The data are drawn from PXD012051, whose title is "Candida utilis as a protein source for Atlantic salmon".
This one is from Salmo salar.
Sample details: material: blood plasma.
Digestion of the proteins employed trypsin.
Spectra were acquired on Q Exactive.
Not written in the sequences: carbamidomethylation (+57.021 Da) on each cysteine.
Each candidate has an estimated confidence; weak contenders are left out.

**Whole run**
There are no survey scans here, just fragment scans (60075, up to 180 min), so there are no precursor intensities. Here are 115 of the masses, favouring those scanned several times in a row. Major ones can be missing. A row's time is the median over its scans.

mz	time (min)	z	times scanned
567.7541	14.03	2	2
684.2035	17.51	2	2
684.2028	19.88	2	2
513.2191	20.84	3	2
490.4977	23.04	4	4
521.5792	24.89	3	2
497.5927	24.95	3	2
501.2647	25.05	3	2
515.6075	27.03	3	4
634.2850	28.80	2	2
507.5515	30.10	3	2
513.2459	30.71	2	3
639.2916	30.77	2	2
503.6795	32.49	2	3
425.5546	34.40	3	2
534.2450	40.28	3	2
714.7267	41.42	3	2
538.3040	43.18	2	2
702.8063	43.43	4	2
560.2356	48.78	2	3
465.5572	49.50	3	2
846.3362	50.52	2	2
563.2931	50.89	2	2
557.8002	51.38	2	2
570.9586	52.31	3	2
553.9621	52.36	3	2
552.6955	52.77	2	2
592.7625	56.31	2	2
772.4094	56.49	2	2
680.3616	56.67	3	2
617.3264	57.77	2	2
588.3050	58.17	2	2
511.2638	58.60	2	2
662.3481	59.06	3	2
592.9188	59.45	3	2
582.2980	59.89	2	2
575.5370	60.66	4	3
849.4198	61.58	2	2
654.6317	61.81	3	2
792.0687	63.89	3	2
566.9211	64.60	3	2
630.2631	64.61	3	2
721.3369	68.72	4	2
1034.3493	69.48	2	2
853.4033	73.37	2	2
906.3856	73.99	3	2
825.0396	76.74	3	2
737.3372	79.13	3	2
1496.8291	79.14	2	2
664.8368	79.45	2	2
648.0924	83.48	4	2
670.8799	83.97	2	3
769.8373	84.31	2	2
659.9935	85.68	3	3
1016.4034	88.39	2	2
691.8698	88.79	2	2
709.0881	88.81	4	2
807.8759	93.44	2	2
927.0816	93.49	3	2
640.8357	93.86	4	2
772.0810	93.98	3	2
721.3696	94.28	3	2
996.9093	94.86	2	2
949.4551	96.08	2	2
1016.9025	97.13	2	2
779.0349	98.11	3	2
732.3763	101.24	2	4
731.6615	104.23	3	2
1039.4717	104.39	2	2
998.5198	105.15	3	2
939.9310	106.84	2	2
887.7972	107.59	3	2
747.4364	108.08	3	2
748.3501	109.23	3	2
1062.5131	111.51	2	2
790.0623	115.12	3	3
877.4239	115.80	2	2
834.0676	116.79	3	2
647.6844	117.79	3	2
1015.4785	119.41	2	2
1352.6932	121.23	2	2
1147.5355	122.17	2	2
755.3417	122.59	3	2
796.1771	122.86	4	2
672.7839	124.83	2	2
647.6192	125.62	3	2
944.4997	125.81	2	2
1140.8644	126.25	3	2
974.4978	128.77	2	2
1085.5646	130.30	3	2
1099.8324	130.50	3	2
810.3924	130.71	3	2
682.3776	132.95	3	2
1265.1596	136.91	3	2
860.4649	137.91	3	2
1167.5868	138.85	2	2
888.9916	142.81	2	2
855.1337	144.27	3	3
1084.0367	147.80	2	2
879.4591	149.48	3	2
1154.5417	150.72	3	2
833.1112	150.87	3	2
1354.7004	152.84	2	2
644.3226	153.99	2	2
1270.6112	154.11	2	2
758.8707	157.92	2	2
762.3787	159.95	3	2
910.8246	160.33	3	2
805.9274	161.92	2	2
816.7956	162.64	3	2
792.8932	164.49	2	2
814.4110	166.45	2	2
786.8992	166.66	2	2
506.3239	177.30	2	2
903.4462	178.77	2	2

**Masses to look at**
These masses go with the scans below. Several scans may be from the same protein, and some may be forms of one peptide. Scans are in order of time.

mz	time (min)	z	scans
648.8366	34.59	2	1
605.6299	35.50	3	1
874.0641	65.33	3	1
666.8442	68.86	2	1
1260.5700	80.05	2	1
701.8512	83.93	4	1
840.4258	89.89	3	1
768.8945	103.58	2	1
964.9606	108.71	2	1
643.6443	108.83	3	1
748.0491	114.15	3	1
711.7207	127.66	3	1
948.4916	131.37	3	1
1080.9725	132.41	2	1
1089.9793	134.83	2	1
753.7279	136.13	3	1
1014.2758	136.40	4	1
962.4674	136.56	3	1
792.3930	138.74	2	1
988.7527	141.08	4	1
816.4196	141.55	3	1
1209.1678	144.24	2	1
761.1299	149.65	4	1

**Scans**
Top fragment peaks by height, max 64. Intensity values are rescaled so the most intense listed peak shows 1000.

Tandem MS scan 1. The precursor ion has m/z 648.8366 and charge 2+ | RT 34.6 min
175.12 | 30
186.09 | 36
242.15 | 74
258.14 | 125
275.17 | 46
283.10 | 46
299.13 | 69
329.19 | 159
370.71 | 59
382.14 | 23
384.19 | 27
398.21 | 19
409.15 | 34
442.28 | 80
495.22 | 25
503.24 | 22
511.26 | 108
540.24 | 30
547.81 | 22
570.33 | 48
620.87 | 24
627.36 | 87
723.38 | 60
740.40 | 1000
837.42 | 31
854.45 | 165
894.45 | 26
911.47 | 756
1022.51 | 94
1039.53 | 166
Peptide matches:
- SGLQGNP[Oxidation]GQLGPR: probable
Source protein: Complement C1q subcomponent subunit B (C1QB, C0HBS7)
Identified fragments: 175.12 y1+ | 329.19 y3+ | 442.28 y4+ | 570.33 y5+ | 627.36 y6+ | 740.40 y7+ | 370.71 y7++ | 854.45 y8+ | 911.47 y9+ | 1039.53 y10+ | 258.14 b3+ | 723.38 y7-NH3+ | 837.42 y8-NH3+ | 894.45 y9-NH3+ | 1022.51 y10-NH3+ | 540.24 b6-NH3+ | 186.09 internal QG | 242.15 internal LQ | 299.13 internal P[Oxidation]GQ

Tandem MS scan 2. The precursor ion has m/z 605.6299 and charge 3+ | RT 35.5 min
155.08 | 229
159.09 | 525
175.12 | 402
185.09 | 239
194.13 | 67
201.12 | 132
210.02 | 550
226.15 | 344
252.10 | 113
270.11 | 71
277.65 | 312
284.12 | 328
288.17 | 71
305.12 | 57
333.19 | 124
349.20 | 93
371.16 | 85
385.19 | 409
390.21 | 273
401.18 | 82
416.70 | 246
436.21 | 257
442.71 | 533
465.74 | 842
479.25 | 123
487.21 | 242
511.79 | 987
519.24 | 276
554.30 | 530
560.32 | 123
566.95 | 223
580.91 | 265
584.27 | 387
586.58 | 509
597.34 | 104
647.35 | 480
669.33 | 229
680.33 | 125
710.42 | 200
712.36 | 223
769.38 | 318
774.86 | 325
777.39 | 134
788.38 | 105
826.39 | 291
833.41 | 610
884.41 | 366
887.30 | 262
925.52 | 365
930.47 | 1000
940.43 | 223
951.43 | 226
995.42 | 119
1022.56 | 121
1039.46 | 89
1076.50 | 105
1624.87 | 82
Peptide matches:
- DGPKGEKGDPGESGLGWK isolated at M+1: confident
Source protein: Complement C1q subcomponent subunit B (C1QB, C0HBS7)
Identified fragments: 333.19 y2+ | 390.21 y3+ | 560.32 y5+ | 647.35 y6+ | 833.41 y8+ | 930.47 y9+ | 465.74 y9++ | 680.33 y13++ | 566.95 y17+++ | 270.11 b3+ | 584.27 b6+ | 712.36 b7+ | 769.38 b8+ | 385.19 b8++ | 884.41 b9+ | 442.71 b9++ | 252.10 b3-H2O+ | 284.12 b6-NH3++ | 155.08 internal GP | 226.15 internal PK | 371.16 internal PGES | 159.09 imm. W

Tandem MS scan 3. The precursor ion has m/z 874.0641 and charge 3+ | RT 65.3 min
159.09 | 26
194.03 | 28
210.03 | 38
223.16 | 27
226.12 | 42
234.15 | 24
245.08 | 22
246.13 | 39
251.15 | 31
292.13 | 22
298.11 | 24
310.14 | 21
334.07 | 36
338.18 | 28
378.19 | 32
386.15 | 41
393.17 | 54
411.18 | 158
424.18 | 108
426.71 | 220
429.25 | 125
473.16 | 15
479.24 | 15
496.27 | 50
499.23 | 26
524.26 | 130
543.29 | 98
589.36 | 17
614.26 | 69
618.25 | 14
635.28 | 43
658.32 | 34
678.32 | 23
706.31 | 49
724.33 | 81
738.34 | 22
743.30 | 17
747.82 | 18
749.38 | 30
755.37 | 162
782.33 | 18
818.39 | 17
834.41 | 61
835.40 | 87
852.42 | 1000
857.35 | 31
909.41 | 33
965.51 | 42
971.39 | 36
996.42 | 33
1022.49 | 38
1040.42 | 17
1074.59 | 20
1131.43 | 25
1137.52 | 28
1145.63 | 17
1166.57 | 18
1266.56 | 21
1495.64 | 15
Peptide matches:
- WSHIPQCIDENNCIPPDNPNAK isolated at M+1: probable
Source protein: Complement factor H-like (LOC106598656, A0ABM3EHC4)
Identified fragments: 429.25 y4+ | 543.29 y5+ | 658.32 y6+ | 755.37 y7+ | 378.19 y7++ | 852.42 y8+ | 426.71 y8++ | 965.51 y9+ | 411.18 b3+ | 524.26 b4+ | 749.38 b6+ | 909.41 b7+ | 1022.49 b8+ | 1137.52 b9+ | 1266.56 b10+ | 747.82 b12++ | 738.34 y7-NH3+ | 834.41 y8-H2O+ | 835.40 y8-NH3+ | 393.17 b3-H2O+ | 246.13 a2+ | 496.27 a4+ | 223.16 internal HI-CO | 226.12 internal PQ | 245.08 internal DE | 251.15 internal HI | 310.14 internal PPD | 338.18 internal SHI | 386.15 internal PQC | 424.18 internal PPDN | 473.16 internal DENN | 499.23 internal IPQC | 614.26 internal PQCID | 635.28 internal PPDNPN | 743.30 internal PQCIDE | 159.09 imm. W

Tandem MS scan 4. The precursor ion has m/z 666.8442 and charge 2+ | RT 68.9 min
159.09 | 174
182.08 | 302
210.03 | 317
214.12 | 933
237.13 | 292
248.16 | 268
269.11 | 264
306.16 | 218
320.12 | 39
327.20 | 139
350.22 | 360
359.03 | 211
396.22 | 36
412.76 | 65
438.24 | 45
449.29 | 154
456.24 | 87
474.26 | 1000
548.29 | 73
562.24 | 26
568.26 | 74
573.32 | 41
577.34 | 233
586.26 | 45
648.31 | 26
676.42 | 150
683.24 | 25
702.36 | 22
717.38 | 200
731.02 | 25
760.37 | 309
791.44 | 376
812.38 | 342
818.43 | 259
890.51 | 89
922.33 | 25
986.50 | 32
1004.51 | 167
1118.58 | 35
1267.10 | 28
Peptide matches:
- VHIVQVDVSSSY: confident
Source protein: Plasma protease C1 inhibitor (LOC106602690, A0A1S3RGH0)
Identified fragments: 182.08 y1+ | 269.11 y2+ | 237.13 b2+ | 350.22 b3+ | 449.29 b4+ | 577.34 b5+ | 676.42 b6+ | 791.44 b7+ | 396.22 b7++ | 890.51 b8+ | 327.20 internal VQV

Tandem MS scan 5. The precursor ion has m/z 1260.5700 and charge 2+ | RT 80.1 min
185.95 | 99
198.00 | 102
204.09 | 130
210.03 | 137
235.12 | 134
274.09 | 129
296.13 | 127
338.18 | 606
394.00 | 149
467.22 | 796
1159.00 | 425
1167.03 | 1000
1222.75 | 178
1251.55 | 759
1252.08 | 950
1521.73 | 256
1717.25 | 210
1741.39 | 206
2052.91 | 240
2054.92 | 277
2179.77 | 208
Peptide matches:
- GEPNNSGGREPCIVINWGDEYR isolated at M+1: possible
Source protein: Serum lectin isoform 1 precursor isoform X1 (ssl-2, A0ABM3E246), if the peptide is right
Identified fragments: 338.18 y2+ | 467.22 y3+ | 1521.73 y12+ | 1167.03 y20++ | 2052.91 b19+ | 1251.55 p-NH3++

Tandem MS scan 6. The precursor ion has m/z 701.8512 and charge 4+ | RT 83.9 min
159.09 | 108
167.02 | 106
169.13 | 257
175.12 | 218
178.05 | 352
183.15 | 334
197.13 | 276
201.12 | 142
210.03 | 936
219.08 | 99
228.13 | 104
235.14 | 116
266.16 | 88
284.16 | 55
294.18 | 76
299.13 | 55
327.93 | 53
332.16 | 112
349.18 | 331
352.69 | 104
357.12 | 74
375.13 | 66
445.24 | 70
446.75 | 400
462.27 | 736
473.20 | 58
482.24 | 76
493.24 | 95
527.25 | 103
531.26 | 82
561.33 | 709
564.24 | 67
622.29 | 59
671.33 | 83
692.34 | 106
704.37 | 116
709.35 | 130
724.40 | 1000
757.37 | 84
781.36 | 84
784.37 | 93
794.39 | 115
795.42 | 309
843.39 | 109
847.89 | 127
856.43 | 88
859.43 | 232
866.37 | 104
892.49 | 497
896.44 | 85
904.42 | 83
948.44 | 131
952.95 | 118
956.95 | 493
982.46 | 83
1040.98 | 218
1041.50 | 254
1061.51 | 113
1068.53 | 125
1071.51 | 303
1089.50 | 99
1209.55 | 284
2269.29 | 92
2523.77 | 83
Peptide matches:
- HKTDLNFENLKGGDDLDPAYVLSSR: confident
Source protein: creatine kinase (ckm1, B5DGN9)
Identified fragments: 175.12 y1+ | 349.18 y3+ | 462.27 y4+ | 561.33 y5+ | 724.40 y6+ | 795.42 y7+ | 892.49 y8+ | 446.75 y8++ | 266.16 b2+ | 482.24 b4+ | 709.35 b6+ | 856.43 b7+ | 493.24 b8++ | 956.95 b17++ | 1040.98 b19++ | 332.16 y3-NH3+ | 445.24 y4-NH3+ | 692.34 b6-NH3+ | 948.44 b17-NH3++ | 201.12 internal LS | 228.13 internal LN

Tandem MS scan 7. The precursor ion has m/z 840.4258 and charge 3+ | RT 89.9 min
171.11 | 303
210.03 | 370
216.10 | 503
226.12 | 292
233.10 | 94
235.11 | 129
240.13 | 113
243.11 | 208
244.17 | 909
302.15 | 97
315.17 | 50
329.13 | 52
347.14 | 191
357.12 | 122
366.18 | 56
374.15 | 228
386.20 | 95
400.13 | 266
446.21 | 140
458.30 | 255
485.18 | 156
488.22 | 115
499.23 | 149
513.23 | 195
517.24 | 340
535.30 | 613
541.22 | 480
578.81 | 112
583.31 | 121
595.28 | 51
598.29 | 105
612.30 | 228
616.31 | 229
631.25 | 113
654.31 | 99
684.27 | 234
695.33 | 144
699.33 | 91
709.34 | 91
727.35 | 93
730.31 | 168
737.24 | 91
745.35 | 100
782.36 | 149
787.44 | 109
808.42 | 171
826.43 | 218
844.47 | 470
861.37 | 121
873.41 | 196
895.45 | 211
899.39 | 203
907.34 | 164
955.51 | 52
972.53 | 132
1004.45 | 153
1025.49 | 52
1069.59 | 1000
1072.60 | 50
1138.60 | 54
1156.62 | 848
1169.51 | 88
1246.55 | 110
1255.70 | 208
Peptide matches:
- AVSQMVEQM[Oxidation]NQVSPQGTEVTLPK isolated at M+2: probable
Source protein: Plasma protease C1 inhibitor (LOC106602690, A0A1S3RGH0)
Identified fragments: 244.17 y2+ | 458.30 y4+ | 844.47 y8+ | 972.53 y9+ | 1069.59 y10+ | 535.30 y10++ | 1156.62 y11+ | 578.81 y11++ | 171.11 b2+ | 386.20 b4+ | 517.24 b5+ | 616.31 b6+ | 745.35 b7+ | 873.41 b8+ | 955.51 y9-NH3+ | 240.13 b3-H2O+ | 499.23 b5-H2O+ | 727.35 b7-H2O+ | 216.10 internal SQ | 226.12 internal PQ | 243.11 internal NQ | 315.17 internal VSQ | 329.13 internal SQM-H2O | 347.14 internal SQM | 446.21 internal VSQM | 488.22 internal QMVE | 513.23 internal PQGTE | 612.30 internal PQGTEV

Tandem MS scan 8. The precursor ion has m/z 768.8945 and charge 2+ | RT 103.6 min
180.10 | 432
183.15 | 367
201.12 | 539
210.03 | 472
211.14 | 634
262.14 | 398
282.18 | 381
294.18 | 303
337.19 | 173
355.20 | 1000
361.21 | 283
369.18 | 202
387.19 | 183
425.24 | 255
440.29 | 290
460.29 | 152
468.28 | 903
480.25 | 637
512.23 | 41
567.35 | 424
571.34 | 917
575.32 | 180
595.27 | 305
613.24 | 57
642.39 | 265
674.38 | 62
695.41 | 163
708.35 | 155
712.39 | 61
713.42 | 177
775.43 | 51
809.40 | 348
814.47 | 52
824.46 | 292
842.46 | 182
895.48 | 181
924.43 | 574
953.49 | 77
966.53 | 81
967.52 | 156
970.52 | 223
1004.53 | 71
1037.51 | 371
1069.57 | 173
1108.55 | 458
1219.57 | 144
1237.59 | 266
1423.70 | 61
Peptide matches:
- LSVEALDTLDGEFK: confident
Source protein: a variant or close relative of creatine kinase (ckm1, B5DGN9)
Identified fragments: 294.18 y2+ | 480.25 y4+ | 595.27 y5+ | 708.35 y6+ | 809.40 y7+ | 924.43 y8+ | 1037.51 y9+ | 1108.55 y10+ | 1237.59 y11+ | 1423.70 y13+ | 201.12 b2+ | 1219.57 y11-H2O+ | 282.18 b3-H2O+ | 387.19 internal SVEA

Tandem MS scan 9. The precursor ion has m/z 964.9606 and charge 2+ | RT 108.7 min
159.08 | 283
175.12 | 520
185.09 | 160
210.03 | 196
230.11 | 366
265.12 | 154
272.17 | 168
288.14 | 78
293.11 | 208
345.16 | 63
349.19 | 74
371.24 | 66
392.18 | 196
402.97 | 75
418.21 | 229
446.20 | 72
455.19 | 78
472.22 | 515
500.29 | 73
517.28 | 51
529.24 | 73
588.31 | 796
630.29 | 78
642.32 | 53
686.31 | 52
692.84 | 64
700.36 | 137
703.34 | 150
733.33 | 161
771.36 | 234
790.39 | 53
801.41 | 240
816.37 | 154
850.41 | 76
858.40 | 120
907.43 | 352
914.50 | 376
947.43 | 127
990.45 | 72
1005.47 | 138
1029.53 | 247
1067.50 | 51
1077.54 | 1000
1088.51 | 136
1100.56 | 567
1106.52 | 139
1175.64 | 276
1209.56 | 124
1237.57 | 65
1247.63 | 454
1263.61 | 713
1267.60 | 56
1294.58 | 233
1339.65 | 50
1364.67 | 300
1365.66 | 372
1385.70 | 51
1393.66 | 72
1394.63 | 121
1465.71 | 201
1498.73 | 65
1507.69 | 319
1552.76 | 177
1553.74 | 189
Peptide matches:
- TGAFSTTWIGGFDAVQDR: confident
Source protein: a variant or close relative of Serum lectin isoform 1 precursor isoform X1 (ssl-2, A0ABM3E246)
Identified fragments: 175.12 y1+ | 418.21 y3+ | 517.28 y4+ | 588.31 y5+ | 703.34 y6+ | 850.41 y7+ | 907.43 y8+ | 1077.54 y10+ | 1263.61 y11+ | 1364.67 y12+ | 1465.71 y13+ | 1552.76 y14+ | 159.08 b2+ | 230.11 b3+ | 686.31 y6-NH3+ | 947.43 y9-NH3+ | 446.20 b5-H2O+ | 1394.63 b14-H2O+ | 288.14 internal TW | 1365.66 y12+ iso1

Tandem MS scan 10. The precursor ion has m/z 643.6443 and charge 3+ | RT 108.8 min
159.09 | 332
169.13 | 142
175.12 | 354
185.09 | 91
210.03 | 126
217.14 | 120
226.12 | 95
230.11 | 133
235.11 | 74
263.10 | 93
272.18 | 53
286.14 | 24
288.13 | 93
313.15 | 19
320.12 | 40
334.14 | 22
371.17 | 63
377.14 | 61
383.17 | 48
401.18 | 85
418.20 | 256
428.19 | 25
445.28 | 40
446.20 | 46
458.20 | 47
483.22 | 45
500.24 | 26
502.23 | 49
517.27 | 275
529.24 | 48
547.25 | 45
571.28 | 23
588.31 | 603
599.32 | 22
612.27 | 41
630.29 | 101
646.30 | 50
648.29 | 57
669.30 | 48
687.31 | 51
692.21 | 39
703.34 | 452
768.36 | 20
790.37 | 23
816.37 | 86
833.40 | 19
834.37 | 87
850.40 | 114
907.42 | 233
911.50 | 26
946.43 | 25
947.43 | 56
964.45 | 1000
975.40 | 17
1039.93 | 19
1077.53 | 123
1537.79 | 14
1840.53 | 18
Same neutral mass as scan 9, in a different charge state and at about the same time. The peaks in common include scan 9's y1+, y3+, y4+, y5+, y6+, y7+, y8+ and y10+.
Peptide matches:
- TGAFSTTWIGGFDAVQDR: confident
Source protein: a variant or close relative of Serum lectin isoform 1 precursor isoform X1 (ssl-2, A0ABM3E246)
Identified fragments: 175.12 y1+ | 418.20 y3+ | 517.27 y4+ | 588.31 y5+ | 703.34 y6+ | 850.40 y7+ | 907.42 y8+ | 964.45 y9+ | 1077.53 y10+ | 230.11 b3+ | 401.18 y3-NH3+ | 571.28 y5-NH3+ | 946.43 y9-H2O+ | 768.36 y14-NH3++ | 446.20 b5-H2O+ | 547.25 b6-H2O+ | 834.37 b8-H2O+ | 235.11 internal FS | 263.10 internal FD | 286.14 internal DAV | 288.13 internal TW | 320.12 internal GFD | 377.14 internal GGFD | 159.09 imm. W

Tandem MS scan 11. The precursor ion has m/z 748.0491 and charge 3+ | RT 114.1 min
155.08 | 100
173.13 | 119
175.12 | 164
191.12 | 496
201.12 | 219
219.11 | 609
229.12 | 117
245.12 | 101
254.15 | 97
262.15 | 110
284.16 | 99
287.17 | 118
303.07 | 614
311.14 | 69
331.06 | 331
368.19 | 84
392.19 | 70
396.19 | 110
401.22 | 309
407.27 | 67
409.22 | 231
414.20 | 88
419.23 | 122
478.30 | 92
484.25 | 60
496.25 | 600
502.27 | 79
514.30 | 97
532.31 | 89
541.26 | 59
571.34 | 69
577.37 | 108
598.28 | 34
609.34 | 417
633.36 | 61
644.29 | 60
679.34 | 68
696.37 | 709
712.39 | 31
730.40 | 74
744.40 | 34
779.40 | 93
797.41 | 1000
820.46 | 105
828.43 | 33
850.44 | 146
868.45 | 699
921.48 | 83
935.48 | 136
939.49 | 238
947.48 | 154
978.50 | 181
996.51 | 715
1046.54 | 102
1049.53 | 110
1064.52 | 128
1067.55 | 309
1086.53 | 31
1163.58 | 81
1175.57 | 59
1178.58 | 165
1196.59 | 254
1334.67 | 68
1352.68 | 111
Peptide matches:
- AFLSLTEQGVEAGAATSLSFSR: confident
Source protein: Plasma protease C1 inhibitor (LOC106602690, A0A1S3RGH0)
Identified fragments: 175.12 y1+ | 262.15 y2+ | 409.22 y3+ | 496.25 y4+ | 609.34 y5+ | 696.37 y6+ | 797.41 y7+ | 868.45 y8+ | 939.49 y9+ | 996.51 y10+ | 1067.55 y11+ | 1196.59 y12+ | 1352.68 y14+ | 219.11 b2+ | 419.23 b4+ | 532.31 b5+ | 633.36 b6+ | 947.48 b9+ | 245.12 y2-NH3+ | 392.19 y3-NH3+ | 679.34 y6-NH3+ | 779.40 y7-H2O+ | 850.44 y8-H2O+ | 921.48 y9-H2O+ | 978.50 y10-H2O+ | 1049.53 y11-H2O+ | 1178.58 y12-H2O+ | 1334.67 y14-H2O+ | 401.22 b4-H2O+ | 514.30 b5-H2O+ | 744.40 b7-H2O+ | 191.12 a2+ | 173.13 internal LS-CO | 201.12 internal LS | 229.12 internal VE | 414.20 internal EQGV

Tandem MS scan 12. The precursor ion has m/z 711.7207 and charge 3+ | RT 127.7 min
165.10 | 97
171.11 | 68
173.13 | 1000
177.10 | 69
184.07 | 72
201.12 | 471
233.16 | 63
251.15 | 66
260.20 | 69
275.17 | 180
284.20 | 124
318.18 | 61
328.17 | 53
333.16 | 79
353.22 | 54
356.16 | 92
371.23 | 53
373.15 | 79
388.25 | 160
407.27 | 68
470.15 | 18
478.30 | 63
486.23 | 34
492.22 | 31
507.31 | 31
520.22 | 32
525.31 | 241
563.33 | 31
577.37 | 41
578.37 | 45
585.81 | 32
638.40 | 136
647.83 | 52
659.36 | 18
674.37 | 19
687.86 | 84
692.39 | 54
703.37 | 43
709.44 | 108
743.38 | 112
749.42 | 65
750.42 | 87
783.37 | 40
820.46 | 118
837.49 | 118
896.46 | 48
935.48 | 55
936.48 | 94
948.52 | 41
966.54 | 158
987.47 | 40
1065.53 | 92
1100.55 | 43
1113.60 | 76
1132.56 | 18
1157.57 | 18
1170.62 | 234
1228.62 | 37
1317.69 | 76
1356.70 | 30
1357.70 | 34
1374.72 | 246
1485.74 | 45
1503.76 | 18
Peptide matches:
- TVLGLFQGFGFEQALHLGAK: confident
Source protein: Serum lectin isoform 1 precursor isoform X1 (ssl-2, A0ABM3E246)
Identified fragments: 275.17 y3+ | 388.25 y4+ | 525.31 y5+ | 638.40 y6+ | 709.44 y7+ | 837.49 y8+ | 966.54 y9+ | 1113.60 y10+ | 1170.62 y11+ | 585.81 y11++ | 1317.69 y12+ | 659.36 y12++ | 1374.72 y13+ | 687.86 y13++ | 201.12 b2+ | 371.23 b4+ | 820.46 y8-NH3+ | 948.52 y9-H2O+ | 1356.70 y13-H2O+ | 1357.70 y13-NH3+ | 1485.74 y14-NH3+ | 743.38 y14-NH3++ | 353.22 b4-H2O+ | 173.13 a2+ | 171.11 internal LG | 251.15 internal LH | 284.20 internal LGL | 318.18 internal GLF | 333.16 internal FQG

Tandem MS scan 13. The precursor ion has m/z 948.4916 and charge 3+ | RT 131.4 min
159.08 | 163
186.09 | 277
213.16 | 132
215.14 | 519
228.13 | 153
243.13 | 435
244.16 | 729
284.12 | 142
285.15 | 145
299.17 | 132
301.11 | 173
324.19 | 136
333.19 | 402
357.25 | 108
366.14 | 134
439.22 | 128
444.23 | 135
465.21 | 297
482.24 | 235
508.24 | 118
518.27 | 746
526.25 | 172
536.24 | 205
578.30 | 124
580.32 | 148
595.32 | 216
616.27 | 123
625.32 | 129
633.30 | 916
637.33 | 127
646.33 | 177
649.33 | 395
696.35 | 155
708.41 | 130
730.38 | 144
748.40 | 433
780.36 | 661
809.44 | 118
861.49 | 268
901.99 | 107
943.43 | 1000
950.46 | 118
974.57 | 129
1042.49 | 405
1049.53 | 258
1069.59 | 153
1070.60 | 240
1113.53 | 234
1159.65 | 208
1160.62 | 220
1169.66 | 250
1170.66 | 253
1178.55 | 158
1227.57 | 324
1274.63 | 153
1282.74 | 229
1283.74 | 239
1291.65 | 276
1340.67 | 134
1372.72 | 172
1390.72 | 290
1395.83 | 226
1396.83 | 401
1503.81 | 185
Peptide matches:
- ELVDSVPAHTELVLLNAVYFN[Deamidated]GQWK: confident
Source protein: Plasma protease C1 inhibitor (LOC106602690, A0A1S3RGH0)
Identified fragments: 333.19 y2+ | 518.27 y4+ | 633.30 y5+ | 780.36 y6+ | 943.43 y7+ | 1042.49 y8+ | 1113.53 y9+ | 1227.57 y10+ | 1340.67 y11+ | 243.13 b2+ | 1049.53 b10+ | 1178.55 b11+ | 1291.65 b12+ | 646.33 b12++ | 1390.72 b13+ | 1503.81 b14+ | 444.23 y3-NH3+ | 616.27 y5-NH3+ | 324.19 b3-H2O+ | 439.22 b4-H2O+ | 526.25 b5-H2O+ | 625.32 b6-H2O+ | 637.33 b12-H2O++ | 1372.72 b13-H2O+ | 215.14 a2+ | 186.09 internal NA | 213.16 internal LV | 228.13 internal LN | 285.15 internal NAV | 299.17 internal LNA | 301.11 internal N[Deamidated]GQ | 536.24 internal PAHTE | 649.33 internal PAHTEL

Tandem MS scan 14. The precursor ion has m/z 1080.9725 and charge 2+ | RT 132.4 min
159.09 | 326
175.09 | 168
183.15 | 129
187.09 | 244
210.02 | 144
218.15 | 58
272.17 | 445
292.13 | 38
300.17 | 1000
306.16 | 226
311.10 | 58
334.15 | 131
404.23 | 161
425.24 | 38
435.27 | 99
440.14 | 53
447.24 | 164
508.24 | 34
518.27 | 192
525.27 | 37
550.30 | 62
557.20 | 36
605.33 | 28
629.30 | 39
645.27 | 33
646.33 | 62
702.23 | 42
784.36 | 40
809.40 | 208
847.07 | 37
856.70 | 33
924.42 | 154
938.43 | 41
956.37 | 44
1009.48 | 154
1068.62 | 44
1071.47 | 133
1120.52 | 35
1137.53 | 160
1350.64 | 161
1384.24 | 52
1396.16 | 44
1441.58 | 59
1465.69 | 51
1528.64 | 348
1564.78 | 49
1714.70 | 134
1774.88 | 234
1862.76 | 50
Peptide matches:
- LWFWSD[Dehydrated]GSEFDYQNWAK: possible
- LWFWSDGSE[Dehydrated]FDYQNWAK: unlikely
- LWFWSDGS[Dehydrated]EFDYQNWAK: unlikely
Source protein: Serum lectin isoform 1 precursor isoform X1 (ssl-2, A0ABM3E246)
Identified fragments for the leading candidate: 218.15 y2+ | 404.23 y3+ | 518.27 y4+ | 646.33 y5+ | 809.40 y6+ | 924.42 y7+ | 1528.64 y13+ | 1714.70 y14+ | 300.17 b2+ | 447.24 b3+ | 629.30 y5-NH3+ | 272.17 a2+ | 306.16 internal WF-CO | 334.15 internal WF | 159.09 imm. W

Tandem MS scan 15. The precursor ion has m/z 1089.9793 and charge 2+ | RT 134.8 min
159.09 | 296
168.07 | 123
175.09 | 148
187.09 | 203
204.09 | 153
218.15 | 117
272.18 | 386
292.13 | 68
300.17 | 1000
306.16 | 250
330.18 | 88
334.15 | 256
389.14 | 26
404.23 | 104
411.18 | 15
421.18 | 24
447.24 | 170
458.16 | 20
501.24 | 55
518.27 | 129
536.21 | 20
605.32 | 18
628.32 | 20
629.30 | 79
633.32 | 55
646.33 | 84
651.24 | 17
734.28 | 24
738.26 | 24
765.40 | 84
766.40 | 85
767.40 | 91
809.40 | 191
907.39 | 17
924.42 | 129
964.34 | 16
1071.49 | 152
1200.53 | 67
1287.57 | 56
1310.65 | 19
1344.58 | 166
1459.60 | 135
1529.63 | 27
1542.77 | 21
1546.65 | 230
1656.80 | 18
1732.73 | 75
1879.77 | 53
Peptide matches:
- LWFWSDGSEFDYQNWAK: confident
Source protein: Serum lectin isoform 1 precursor isoform X1 (ssl-2, A0ABM3E246)
Identified fragments: 218.15 y2+ | 404.23 y3+ | 518.27 y4+ | 646.33 y5+ | 809.40 y6+ | 924.42 y7+ | 1071.49 y8+ | 1200.53 y9+ | 1287.57 y10+ | 1344.58 y11+ | 1459.60 y12+ | 1546.65 y13+ | 1732.73 y14+ | 1879.77 y15+ | 300.17 b2+ | 447.24 b3+ | 633.32 b4+ | 501.24 y4-NH3+ | 629.30 y5-NH3+ | 907.39 y7-NH3+ | 1529.63 y13-NH3+ | 272.18 a2+ | 292.13 internal YQ | 306.16 internal WF-CO | 334.15 internal WF | 389.14 internal WSD | 421.18 internal FWS | 536.21 internal FWSD | 159.09 imm. W

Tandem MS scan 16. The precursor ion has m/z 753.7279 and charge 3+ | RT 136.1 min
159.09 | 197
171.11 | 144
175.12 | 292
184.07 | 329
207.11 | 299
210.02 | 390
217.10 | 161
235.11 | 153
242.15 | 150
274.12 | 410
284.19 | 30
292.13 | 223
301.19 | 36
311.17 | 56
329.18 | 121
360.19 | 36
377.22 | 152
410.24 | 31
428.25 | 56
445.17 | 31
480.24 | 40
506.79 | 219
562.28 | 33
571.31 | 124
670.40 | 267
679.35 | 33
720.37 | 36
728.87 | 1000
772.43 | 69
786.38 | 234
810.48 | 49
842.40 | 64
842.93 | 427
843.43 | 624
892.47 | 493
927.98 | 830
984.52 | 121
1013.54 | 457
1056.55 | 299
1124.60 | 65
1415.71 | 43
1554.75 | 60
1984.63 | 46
Peptide matches:
- FSGLAVIDWEEWRPLWVR: confident
Source protein: Hyaluronidase (hyal3, A0A1S3LI78)
Identified fragments: 175.12 y1+ | 670.40 y5+ | 506.79 y7++ | 571.31 y8++ | 728.87 y10++ | 786.38 y11++ | 842.93 y12++ | 892.47 y13++ | 927.98 y14++ | 984.52 y15++ | 1056.55 y17++ | 235.11 b2+ | 292.13 b3+ | 1124.60 y8-NH3+ | 1554.75 y11-NH3+ | 217.10 b2-H2O+ | 274.12 b3-H2O+ | 207.11 a2+ | 171.11 internal GL | 242.15 internal GLA | 284.19 internal LAV | 329.18 internal SGLA | 445.17 internal WEE | 159.09 imm. W | 843.43 y12++ iso1

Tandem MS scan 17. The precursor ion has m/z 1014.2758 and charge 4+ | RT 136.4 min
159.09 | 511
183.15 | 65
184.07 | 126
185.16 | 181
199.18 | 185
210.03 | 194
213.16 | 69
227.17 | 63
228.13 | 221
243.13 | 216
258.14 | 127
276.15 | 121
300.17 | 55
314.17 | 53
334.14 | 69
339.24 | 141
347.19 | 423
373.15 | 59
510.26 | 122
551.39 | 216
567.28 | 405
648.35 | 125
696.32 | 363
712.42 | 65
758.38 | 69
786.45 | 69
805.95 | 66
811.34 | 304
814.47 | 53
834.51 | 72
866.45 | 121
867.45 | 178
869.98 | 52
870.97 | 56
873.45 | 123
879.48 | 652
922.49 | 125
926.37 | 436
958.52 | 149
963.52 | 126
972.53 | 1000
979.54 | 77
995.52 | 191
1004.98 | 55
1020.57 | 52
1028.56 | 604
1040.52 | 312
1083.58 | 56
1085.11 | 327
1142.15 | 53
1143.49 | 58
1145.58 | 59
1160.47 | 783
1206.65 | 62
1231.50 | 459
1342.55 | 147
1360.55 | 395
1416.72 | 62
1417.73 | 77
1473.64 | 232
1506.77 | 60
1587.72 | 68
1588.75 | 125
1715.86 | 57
Peptide matches: not identified

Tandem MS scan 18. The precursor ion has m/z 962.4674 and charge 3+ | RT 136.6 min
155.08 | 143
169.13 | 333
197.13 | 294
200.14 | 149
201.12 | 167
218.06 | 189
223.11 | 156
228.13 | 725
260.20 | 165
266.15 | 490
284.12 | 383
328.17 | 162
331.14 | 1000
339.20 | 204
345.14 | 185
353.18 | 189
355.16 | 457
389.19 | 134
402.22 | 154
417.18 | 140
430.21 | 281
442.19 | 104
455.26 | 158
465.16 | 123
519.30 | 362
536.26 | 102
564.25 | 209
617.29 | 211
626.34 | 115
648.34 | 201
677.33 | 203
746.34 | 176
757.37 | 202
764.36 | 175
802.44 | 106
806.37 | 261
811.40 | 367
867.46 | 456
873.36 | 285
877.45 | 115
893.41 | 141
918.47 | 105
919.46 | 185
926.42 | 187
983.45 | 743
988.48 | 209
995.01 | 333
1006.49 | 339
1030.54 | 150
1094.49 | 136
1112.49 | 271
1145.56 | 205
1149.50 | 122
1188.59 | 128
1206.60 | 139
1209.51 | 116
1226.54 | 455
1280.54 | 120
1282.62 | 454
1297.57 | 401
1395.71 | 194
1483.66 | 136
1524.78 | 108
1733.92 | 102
Peptide matches:
- LSPDGFFLEISPVSVANEGDYECVIK: confident
Source protein: Plasma protease C1 inhibitor (LOC106602690, A0A1S3RGH0)
Identified fragments: 260.20 y2+ | 519.30 y4+ | 648.34 y5+ | 811.40 y6+ | 983.45 y8+ | 1112.49 y9+ | 1226.54 y10+ | 1297.57 y11+ | 1483.66 y13+ | 201.12 b2+ | 617.29 b6+ | 764.36 b7+ | 877.45 b8+ | 1006.49 b9+ | 1206.60 b11+ | 1094.49 y9-H2O+ | 1209.51 y10-NH3+ | 1280.54 y11-NH3+ | 746.34 b7-H2O+ | 988.48 b9-H2O+ | 1188.59 b11-H2O+ | 417.18 internal PDGF | 465.16 internal EGDY | 564.25 internal PDGFF | 677.33 internal PDGFFL

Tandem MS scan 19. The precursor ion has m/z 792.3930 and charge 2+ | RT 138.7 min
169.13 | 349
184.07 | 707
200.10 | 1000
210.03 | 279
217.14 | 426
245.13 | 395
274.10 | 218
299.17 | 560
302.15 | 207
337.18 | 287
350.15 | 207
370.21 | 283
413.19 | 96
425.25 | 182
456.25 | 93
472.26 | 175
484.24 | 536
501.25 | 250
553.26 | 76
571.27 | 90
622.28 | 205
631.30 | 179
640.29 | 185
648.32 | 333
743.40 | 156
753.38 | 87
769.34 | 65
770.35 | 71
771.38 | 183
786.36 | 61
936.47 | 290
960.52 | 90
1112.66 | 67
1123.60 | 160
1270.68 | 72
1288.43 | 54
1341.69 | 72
Peptide matches:
- AQVAMFPLSGESSLF: probable
Source protein: Plasma protease C1 inhibitor (LOC106602690, A0A1S3RGH0)
Identified fragments: 936.47 y9+ | 200.10 b2+ | 299.17 b3+ | 370.21 b4+ | 501.25 b5+ | 648.32 b6+ | 631.30 b6-NH3+ | 274.10 internal SGE | 302.15 internal VAM | 350.15 internal AMF | 484.24 internal PLSGE | 571.27 internal PLSGES

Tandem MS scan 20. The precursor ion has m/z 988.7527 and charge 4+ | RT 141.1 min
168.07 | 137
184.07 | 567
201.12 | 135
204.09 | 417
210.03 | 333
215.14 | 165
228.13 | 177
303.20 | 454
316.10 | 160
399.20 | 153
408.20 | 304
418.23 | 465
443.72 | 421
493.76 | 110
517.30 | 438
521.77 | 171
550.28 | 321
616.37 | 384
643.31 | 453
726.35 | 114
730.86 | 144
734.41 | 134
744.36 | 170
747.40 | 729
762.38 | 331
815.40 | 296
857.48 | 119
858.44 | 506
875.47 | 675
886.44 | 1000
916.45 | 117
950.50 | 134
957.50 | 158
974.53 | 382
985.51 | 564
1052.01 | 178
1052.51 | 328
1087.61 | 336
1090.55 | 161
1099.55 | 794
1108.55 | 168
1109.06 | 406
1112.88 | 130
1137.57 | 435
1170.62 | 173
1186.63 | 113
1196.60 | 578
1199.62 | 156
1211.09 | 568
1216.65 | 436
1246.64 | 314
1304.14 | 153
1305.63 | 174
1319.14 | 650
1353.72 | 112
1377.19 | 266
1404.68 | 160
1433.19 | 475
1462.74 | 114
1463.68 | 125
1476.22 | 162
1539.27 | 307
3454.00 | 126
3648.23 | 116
Peptide matches:
- RGTGGVDTASVGGIFDISNADRLGSSEVQQVQMVVDGVK isolated at M+3: probable
Source protein: creatine kinase (ckm1, B5DGN9)
Identified fragments: 303.20 y3+ | 418.23 y4+ | 517.30 y5+ | 616.37 y6+ | 747.40 y7+ | 875.47 y8+ | 974.53 y9+ | 643.31 b7+ | 744.36 b8+ | 815.40 b9+ | 408.20 b9++ | 858.44 y8-NH3+ | 957.50 y9-NH3+ | 726.35 b8-H2O+ | 399.20 b9-H2O++ | 228.13 internal GGI

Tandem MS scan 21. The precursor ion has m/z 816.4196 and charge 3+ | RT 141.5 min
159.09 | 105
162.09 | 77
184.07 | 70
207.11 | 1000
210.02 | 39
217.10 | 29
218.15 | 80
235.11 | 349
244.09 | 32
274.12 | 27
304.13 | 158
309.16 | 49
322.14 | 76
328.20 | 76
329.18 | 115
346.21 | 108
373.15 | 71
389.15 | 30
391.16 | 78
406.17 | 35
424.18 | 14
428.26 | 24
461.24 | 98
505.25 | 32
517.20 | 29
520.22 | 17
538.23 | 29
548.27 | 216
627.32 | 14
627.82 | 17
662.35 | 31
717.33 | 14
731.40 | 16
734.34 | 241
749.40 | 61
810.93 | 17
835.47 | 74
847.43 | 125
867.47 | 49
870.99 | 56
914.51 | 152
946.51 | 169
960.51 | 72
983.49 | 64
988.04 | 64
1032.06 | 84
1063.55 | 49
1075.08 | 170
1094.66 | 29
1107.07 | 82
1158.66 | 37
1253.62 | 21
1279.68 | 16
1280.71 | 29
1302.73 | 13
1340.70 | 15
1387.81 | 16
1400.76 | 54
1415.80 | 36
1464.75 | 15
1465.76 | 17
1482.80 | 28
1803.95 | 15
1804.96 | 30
Peptide matches:
- SFSSFSALRPFLM[Oxidation]ILWSDQAK: confident
Source protein: Plasma protease C1 inhibitor (LOC106602690, A0A1S3RGH0)
Identified fragments: 218.15 y2+ | 346.21 y3+ | 461.24 y4+ | 548.27 y5+ | 734.34 y6+ | 847.43 y7+ | 960.51 y8+ | 1464.75 y12+ | 810.93 y13++ | 867.47 y14++ | 1804.96 y15+ | 946.51 y16++ | 1063.55 y18++ | 1107.07 y19++ | 235.11 b2+ | 322.14 b3+ | 983.49 b9+ | 1340.70 b12+ | 328.20 y3-H2O+ | 329.18 y3-NH3+ | 717.33 y6-NH3+ | 1400.76 y12-CH4SO+ | 835.47 y14-CH4SO++ | 914.51 y16-CH4SO++ | 1075.08 y19-CH4SO++ | 217.10 b2-H2O+ | 304.13 b3-H2O+ | 391.16 b4-H2O+ | 538.23 b5-H2O+ | 207.11 a2+ | 244.09 internal DQ | 274.12 internal WS | 389.15 internal WSD | 428.26 internal SALR | 505.25 internal PFLM[Oxidation] | 517.20 internal WSDQ | 159.09 imm. W | 1465.76 y12+ iso1

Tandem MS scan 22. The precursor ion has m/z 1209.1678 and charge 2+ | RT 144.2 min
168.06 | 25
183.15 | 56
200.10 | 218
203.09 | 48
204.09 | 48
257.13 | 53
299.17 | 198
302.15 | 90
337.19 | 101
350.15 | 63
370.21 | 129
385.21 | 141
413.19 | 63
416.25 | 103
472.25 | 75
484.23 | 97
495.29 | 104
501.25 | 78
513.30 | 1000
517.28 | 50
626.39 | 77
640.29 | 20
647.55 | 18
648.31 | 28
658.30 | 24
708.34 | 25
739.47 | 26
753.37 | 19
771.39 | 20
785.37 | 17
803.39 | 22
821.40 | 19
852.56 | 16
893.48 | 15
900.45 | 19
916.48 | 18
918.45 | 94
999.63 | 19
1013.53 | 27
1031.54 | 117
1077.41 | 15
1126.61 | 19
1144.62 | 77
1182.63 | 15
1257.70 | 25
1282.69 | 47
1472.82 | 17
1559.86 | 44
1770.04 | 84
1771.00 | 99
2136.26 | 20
Against scan 19, the neutral mass is about 833.55 Da heavier. Recurring here: that scan's b2+, b3+, b4+, b5+ and b6+.
Peptide matches:
- AQVAMFPLSGESSLFILLPPTAK: probable
Source protein: Plasma protease C1 inhibitor (LOC106602690, A0A1S3RGH0)
Identified fragments: 416.25 y4+ | 513.30 y5+ | 626.39 y6+ | 739.47 y7+ | 852.56 y8+ | 999.63 y9+ | 1472.82 y14+ | 1559.86 y15+ | 200.10 b2+ | 299.17 b3+ | 370.21 b4+ | 501.25 b5+ | 648.31 b6+ | 495.29 y5-H2O+ | 203.09 internal AM | 350.15 internal AMF

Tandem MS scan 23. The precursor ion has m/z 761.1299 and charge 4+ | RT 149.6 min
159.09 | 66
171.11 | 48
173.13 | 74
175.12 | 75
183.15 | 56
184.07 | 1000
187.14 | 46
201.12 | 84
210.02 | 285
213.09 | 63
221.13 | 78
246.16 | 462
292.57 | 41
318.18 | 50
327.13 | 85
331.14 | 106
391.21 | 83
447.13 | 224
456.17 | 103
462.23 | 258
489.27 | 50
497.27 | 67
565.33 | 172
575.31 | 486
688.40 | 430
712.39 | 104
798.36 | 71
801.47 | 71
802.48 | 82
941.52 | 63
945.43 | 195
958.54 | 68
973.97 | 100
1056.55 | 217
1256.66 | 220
Peptide matches:
- IGLSELFDSTNLCGLYPDNELLLTDAR isolated at M+2: likely
- IGLSELFDSTN[Deamidated]LCGLYPDNELLLTDAR isolated at M+1: unlikely
Source protein: Plasma protease C1 inhibitor (LOC106602690, A0A1S3RGH0)
Identified fragments for the leading candidate: 175.12 y1+ | 246.16 y2+ | 462.23 y4+ | 575.31 y5+ | 688.40 y6+ | 801.47 y7+ | 1256.66 y11+ | 171.11 b2+ | 327.13 internal PDN | 331.14 internal LCG | 456.17 internal PDNE

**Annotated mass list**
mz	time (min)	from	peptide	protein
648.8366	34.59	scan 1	SGLQGNP[Oxidation]GQLGPR	C1QB
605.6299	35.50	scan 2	DGPKGEKGDPGESGLGWK isolated at M+1	C1QB
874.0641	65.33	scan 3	WSHIPQCIDENNCIPPDNPNAK isolated at M+1	Complement factor H-like (A0ABM3EHC4)
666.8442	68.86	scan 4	VHIVQVDVSSSY	Plasma protease C1 inhibitor (A0A1S3RGH0)
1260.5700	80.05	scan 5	GEPNNSGGREPCIVINWGDEYR isolated at M+1 (uncertain)	ssl-2, if the peptide is right
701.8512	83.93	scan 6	HKTDLNFENLKGGDDLDPAYVLSSR	ckm1
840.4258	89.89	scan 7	AVSQMVEQM[Oxidation]NQVSPQGTEVTLPK isolated at M+2	Plasma protease C1 inhibitor (A0A1S3RGH0)
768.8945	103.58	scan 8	LSVEALDTLDGEFK	a variant or close relative of ckm1
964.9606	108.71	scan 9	TGAFSTTWIGGFDAVQDR	a variant or close relative of ssl-2
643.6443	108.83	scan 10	TGAFSTTWIGGFDAVQDR	a variant or close relative of ssl-2
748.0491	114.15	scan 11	AFLSLTEQGVEAGAATSLSFSR	Plasma protease C1 inhibitor (A0A1S3RGH0)
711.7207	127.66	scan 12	TVLGLFQGFGFEQALHLGAK	ssl-2
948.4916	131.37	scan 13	ELVDSVPAHTELVLLNAVYFN[Deamidated]GQWK	Plasma protease C1 inhibitor (A0A1S3RGH0)
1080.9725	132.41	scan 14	LWFWSD[Dehydrated]GSEFDYQNWAK (site uncertain)	ssl-2
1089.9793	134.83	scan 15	LWFWSDGSEFDYQNWAK	ssl-2
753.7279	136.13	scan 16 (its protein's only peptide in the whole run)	FSGLAVIDWEEWRPLWVR	hyal3 (rests on one peptide)
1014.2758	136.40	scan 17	unassigned	-
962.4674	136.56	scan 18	LSPDGFFLEISPVSVANEGDYECVIK	Plasma protease C1 inhibitor (A0A1S3RGH0)
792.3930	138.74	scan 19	AQVAMFPLSGESSLF	Plasma protease C1 inhibitor (A0A1S3RGH0)
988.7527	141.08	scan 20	RGTGGVDTASVGGIFDISNADRLGSSEVQQVQMVVDGVK isolated at M+3	ckm1
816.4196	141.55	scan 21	SFSSFSALRPFLM[Oxidation]ILWSDQAK	Plasma protease C1 inhibitor (A0A1S3RGH0)
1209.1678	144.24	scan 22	AQVAMFPLSGESSLFILLPPTAK	Plasma protease C1 inhibitor (A0A1S3RGH0)
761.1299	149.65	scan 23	IGLSELFDSTNLCGLYPDNELLLTDAR isolated at M+2 (uncertain)	Plasma protease C1 inhibitor (A0A1S3RGH0)

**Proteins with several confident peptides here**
- Scans 1 and 2: 2 peptides of Complement C1q subcomponent subunit B (C1QB, C0HBS7). These scans cover residues 54-71 and 86-98 of its 249 residues.
- Scans 4, 7, 11, 13, 18, 19, 21, 22 and 23: 9 peptides of Plasma protease C1 inhibitor (LOC106602690, A0A1S3RGH0). These scans cover residues 72-97, 106-117, 388-412, 454-476, 491-513, 529-555 and 558-600 of its 611 residues.
- Scans 6, 8 and 20: 3 peptides of creatine kinase (ckm1, B5DGN9) or of its close relatives.
- Scans 9, 10, 12, 14 and 15: 3 peptides of Serum lectin isoform 1 precursor isoform X1 (ssl-2, A0ABM3E246) or of its close relatives. Scan 5 may belong here too.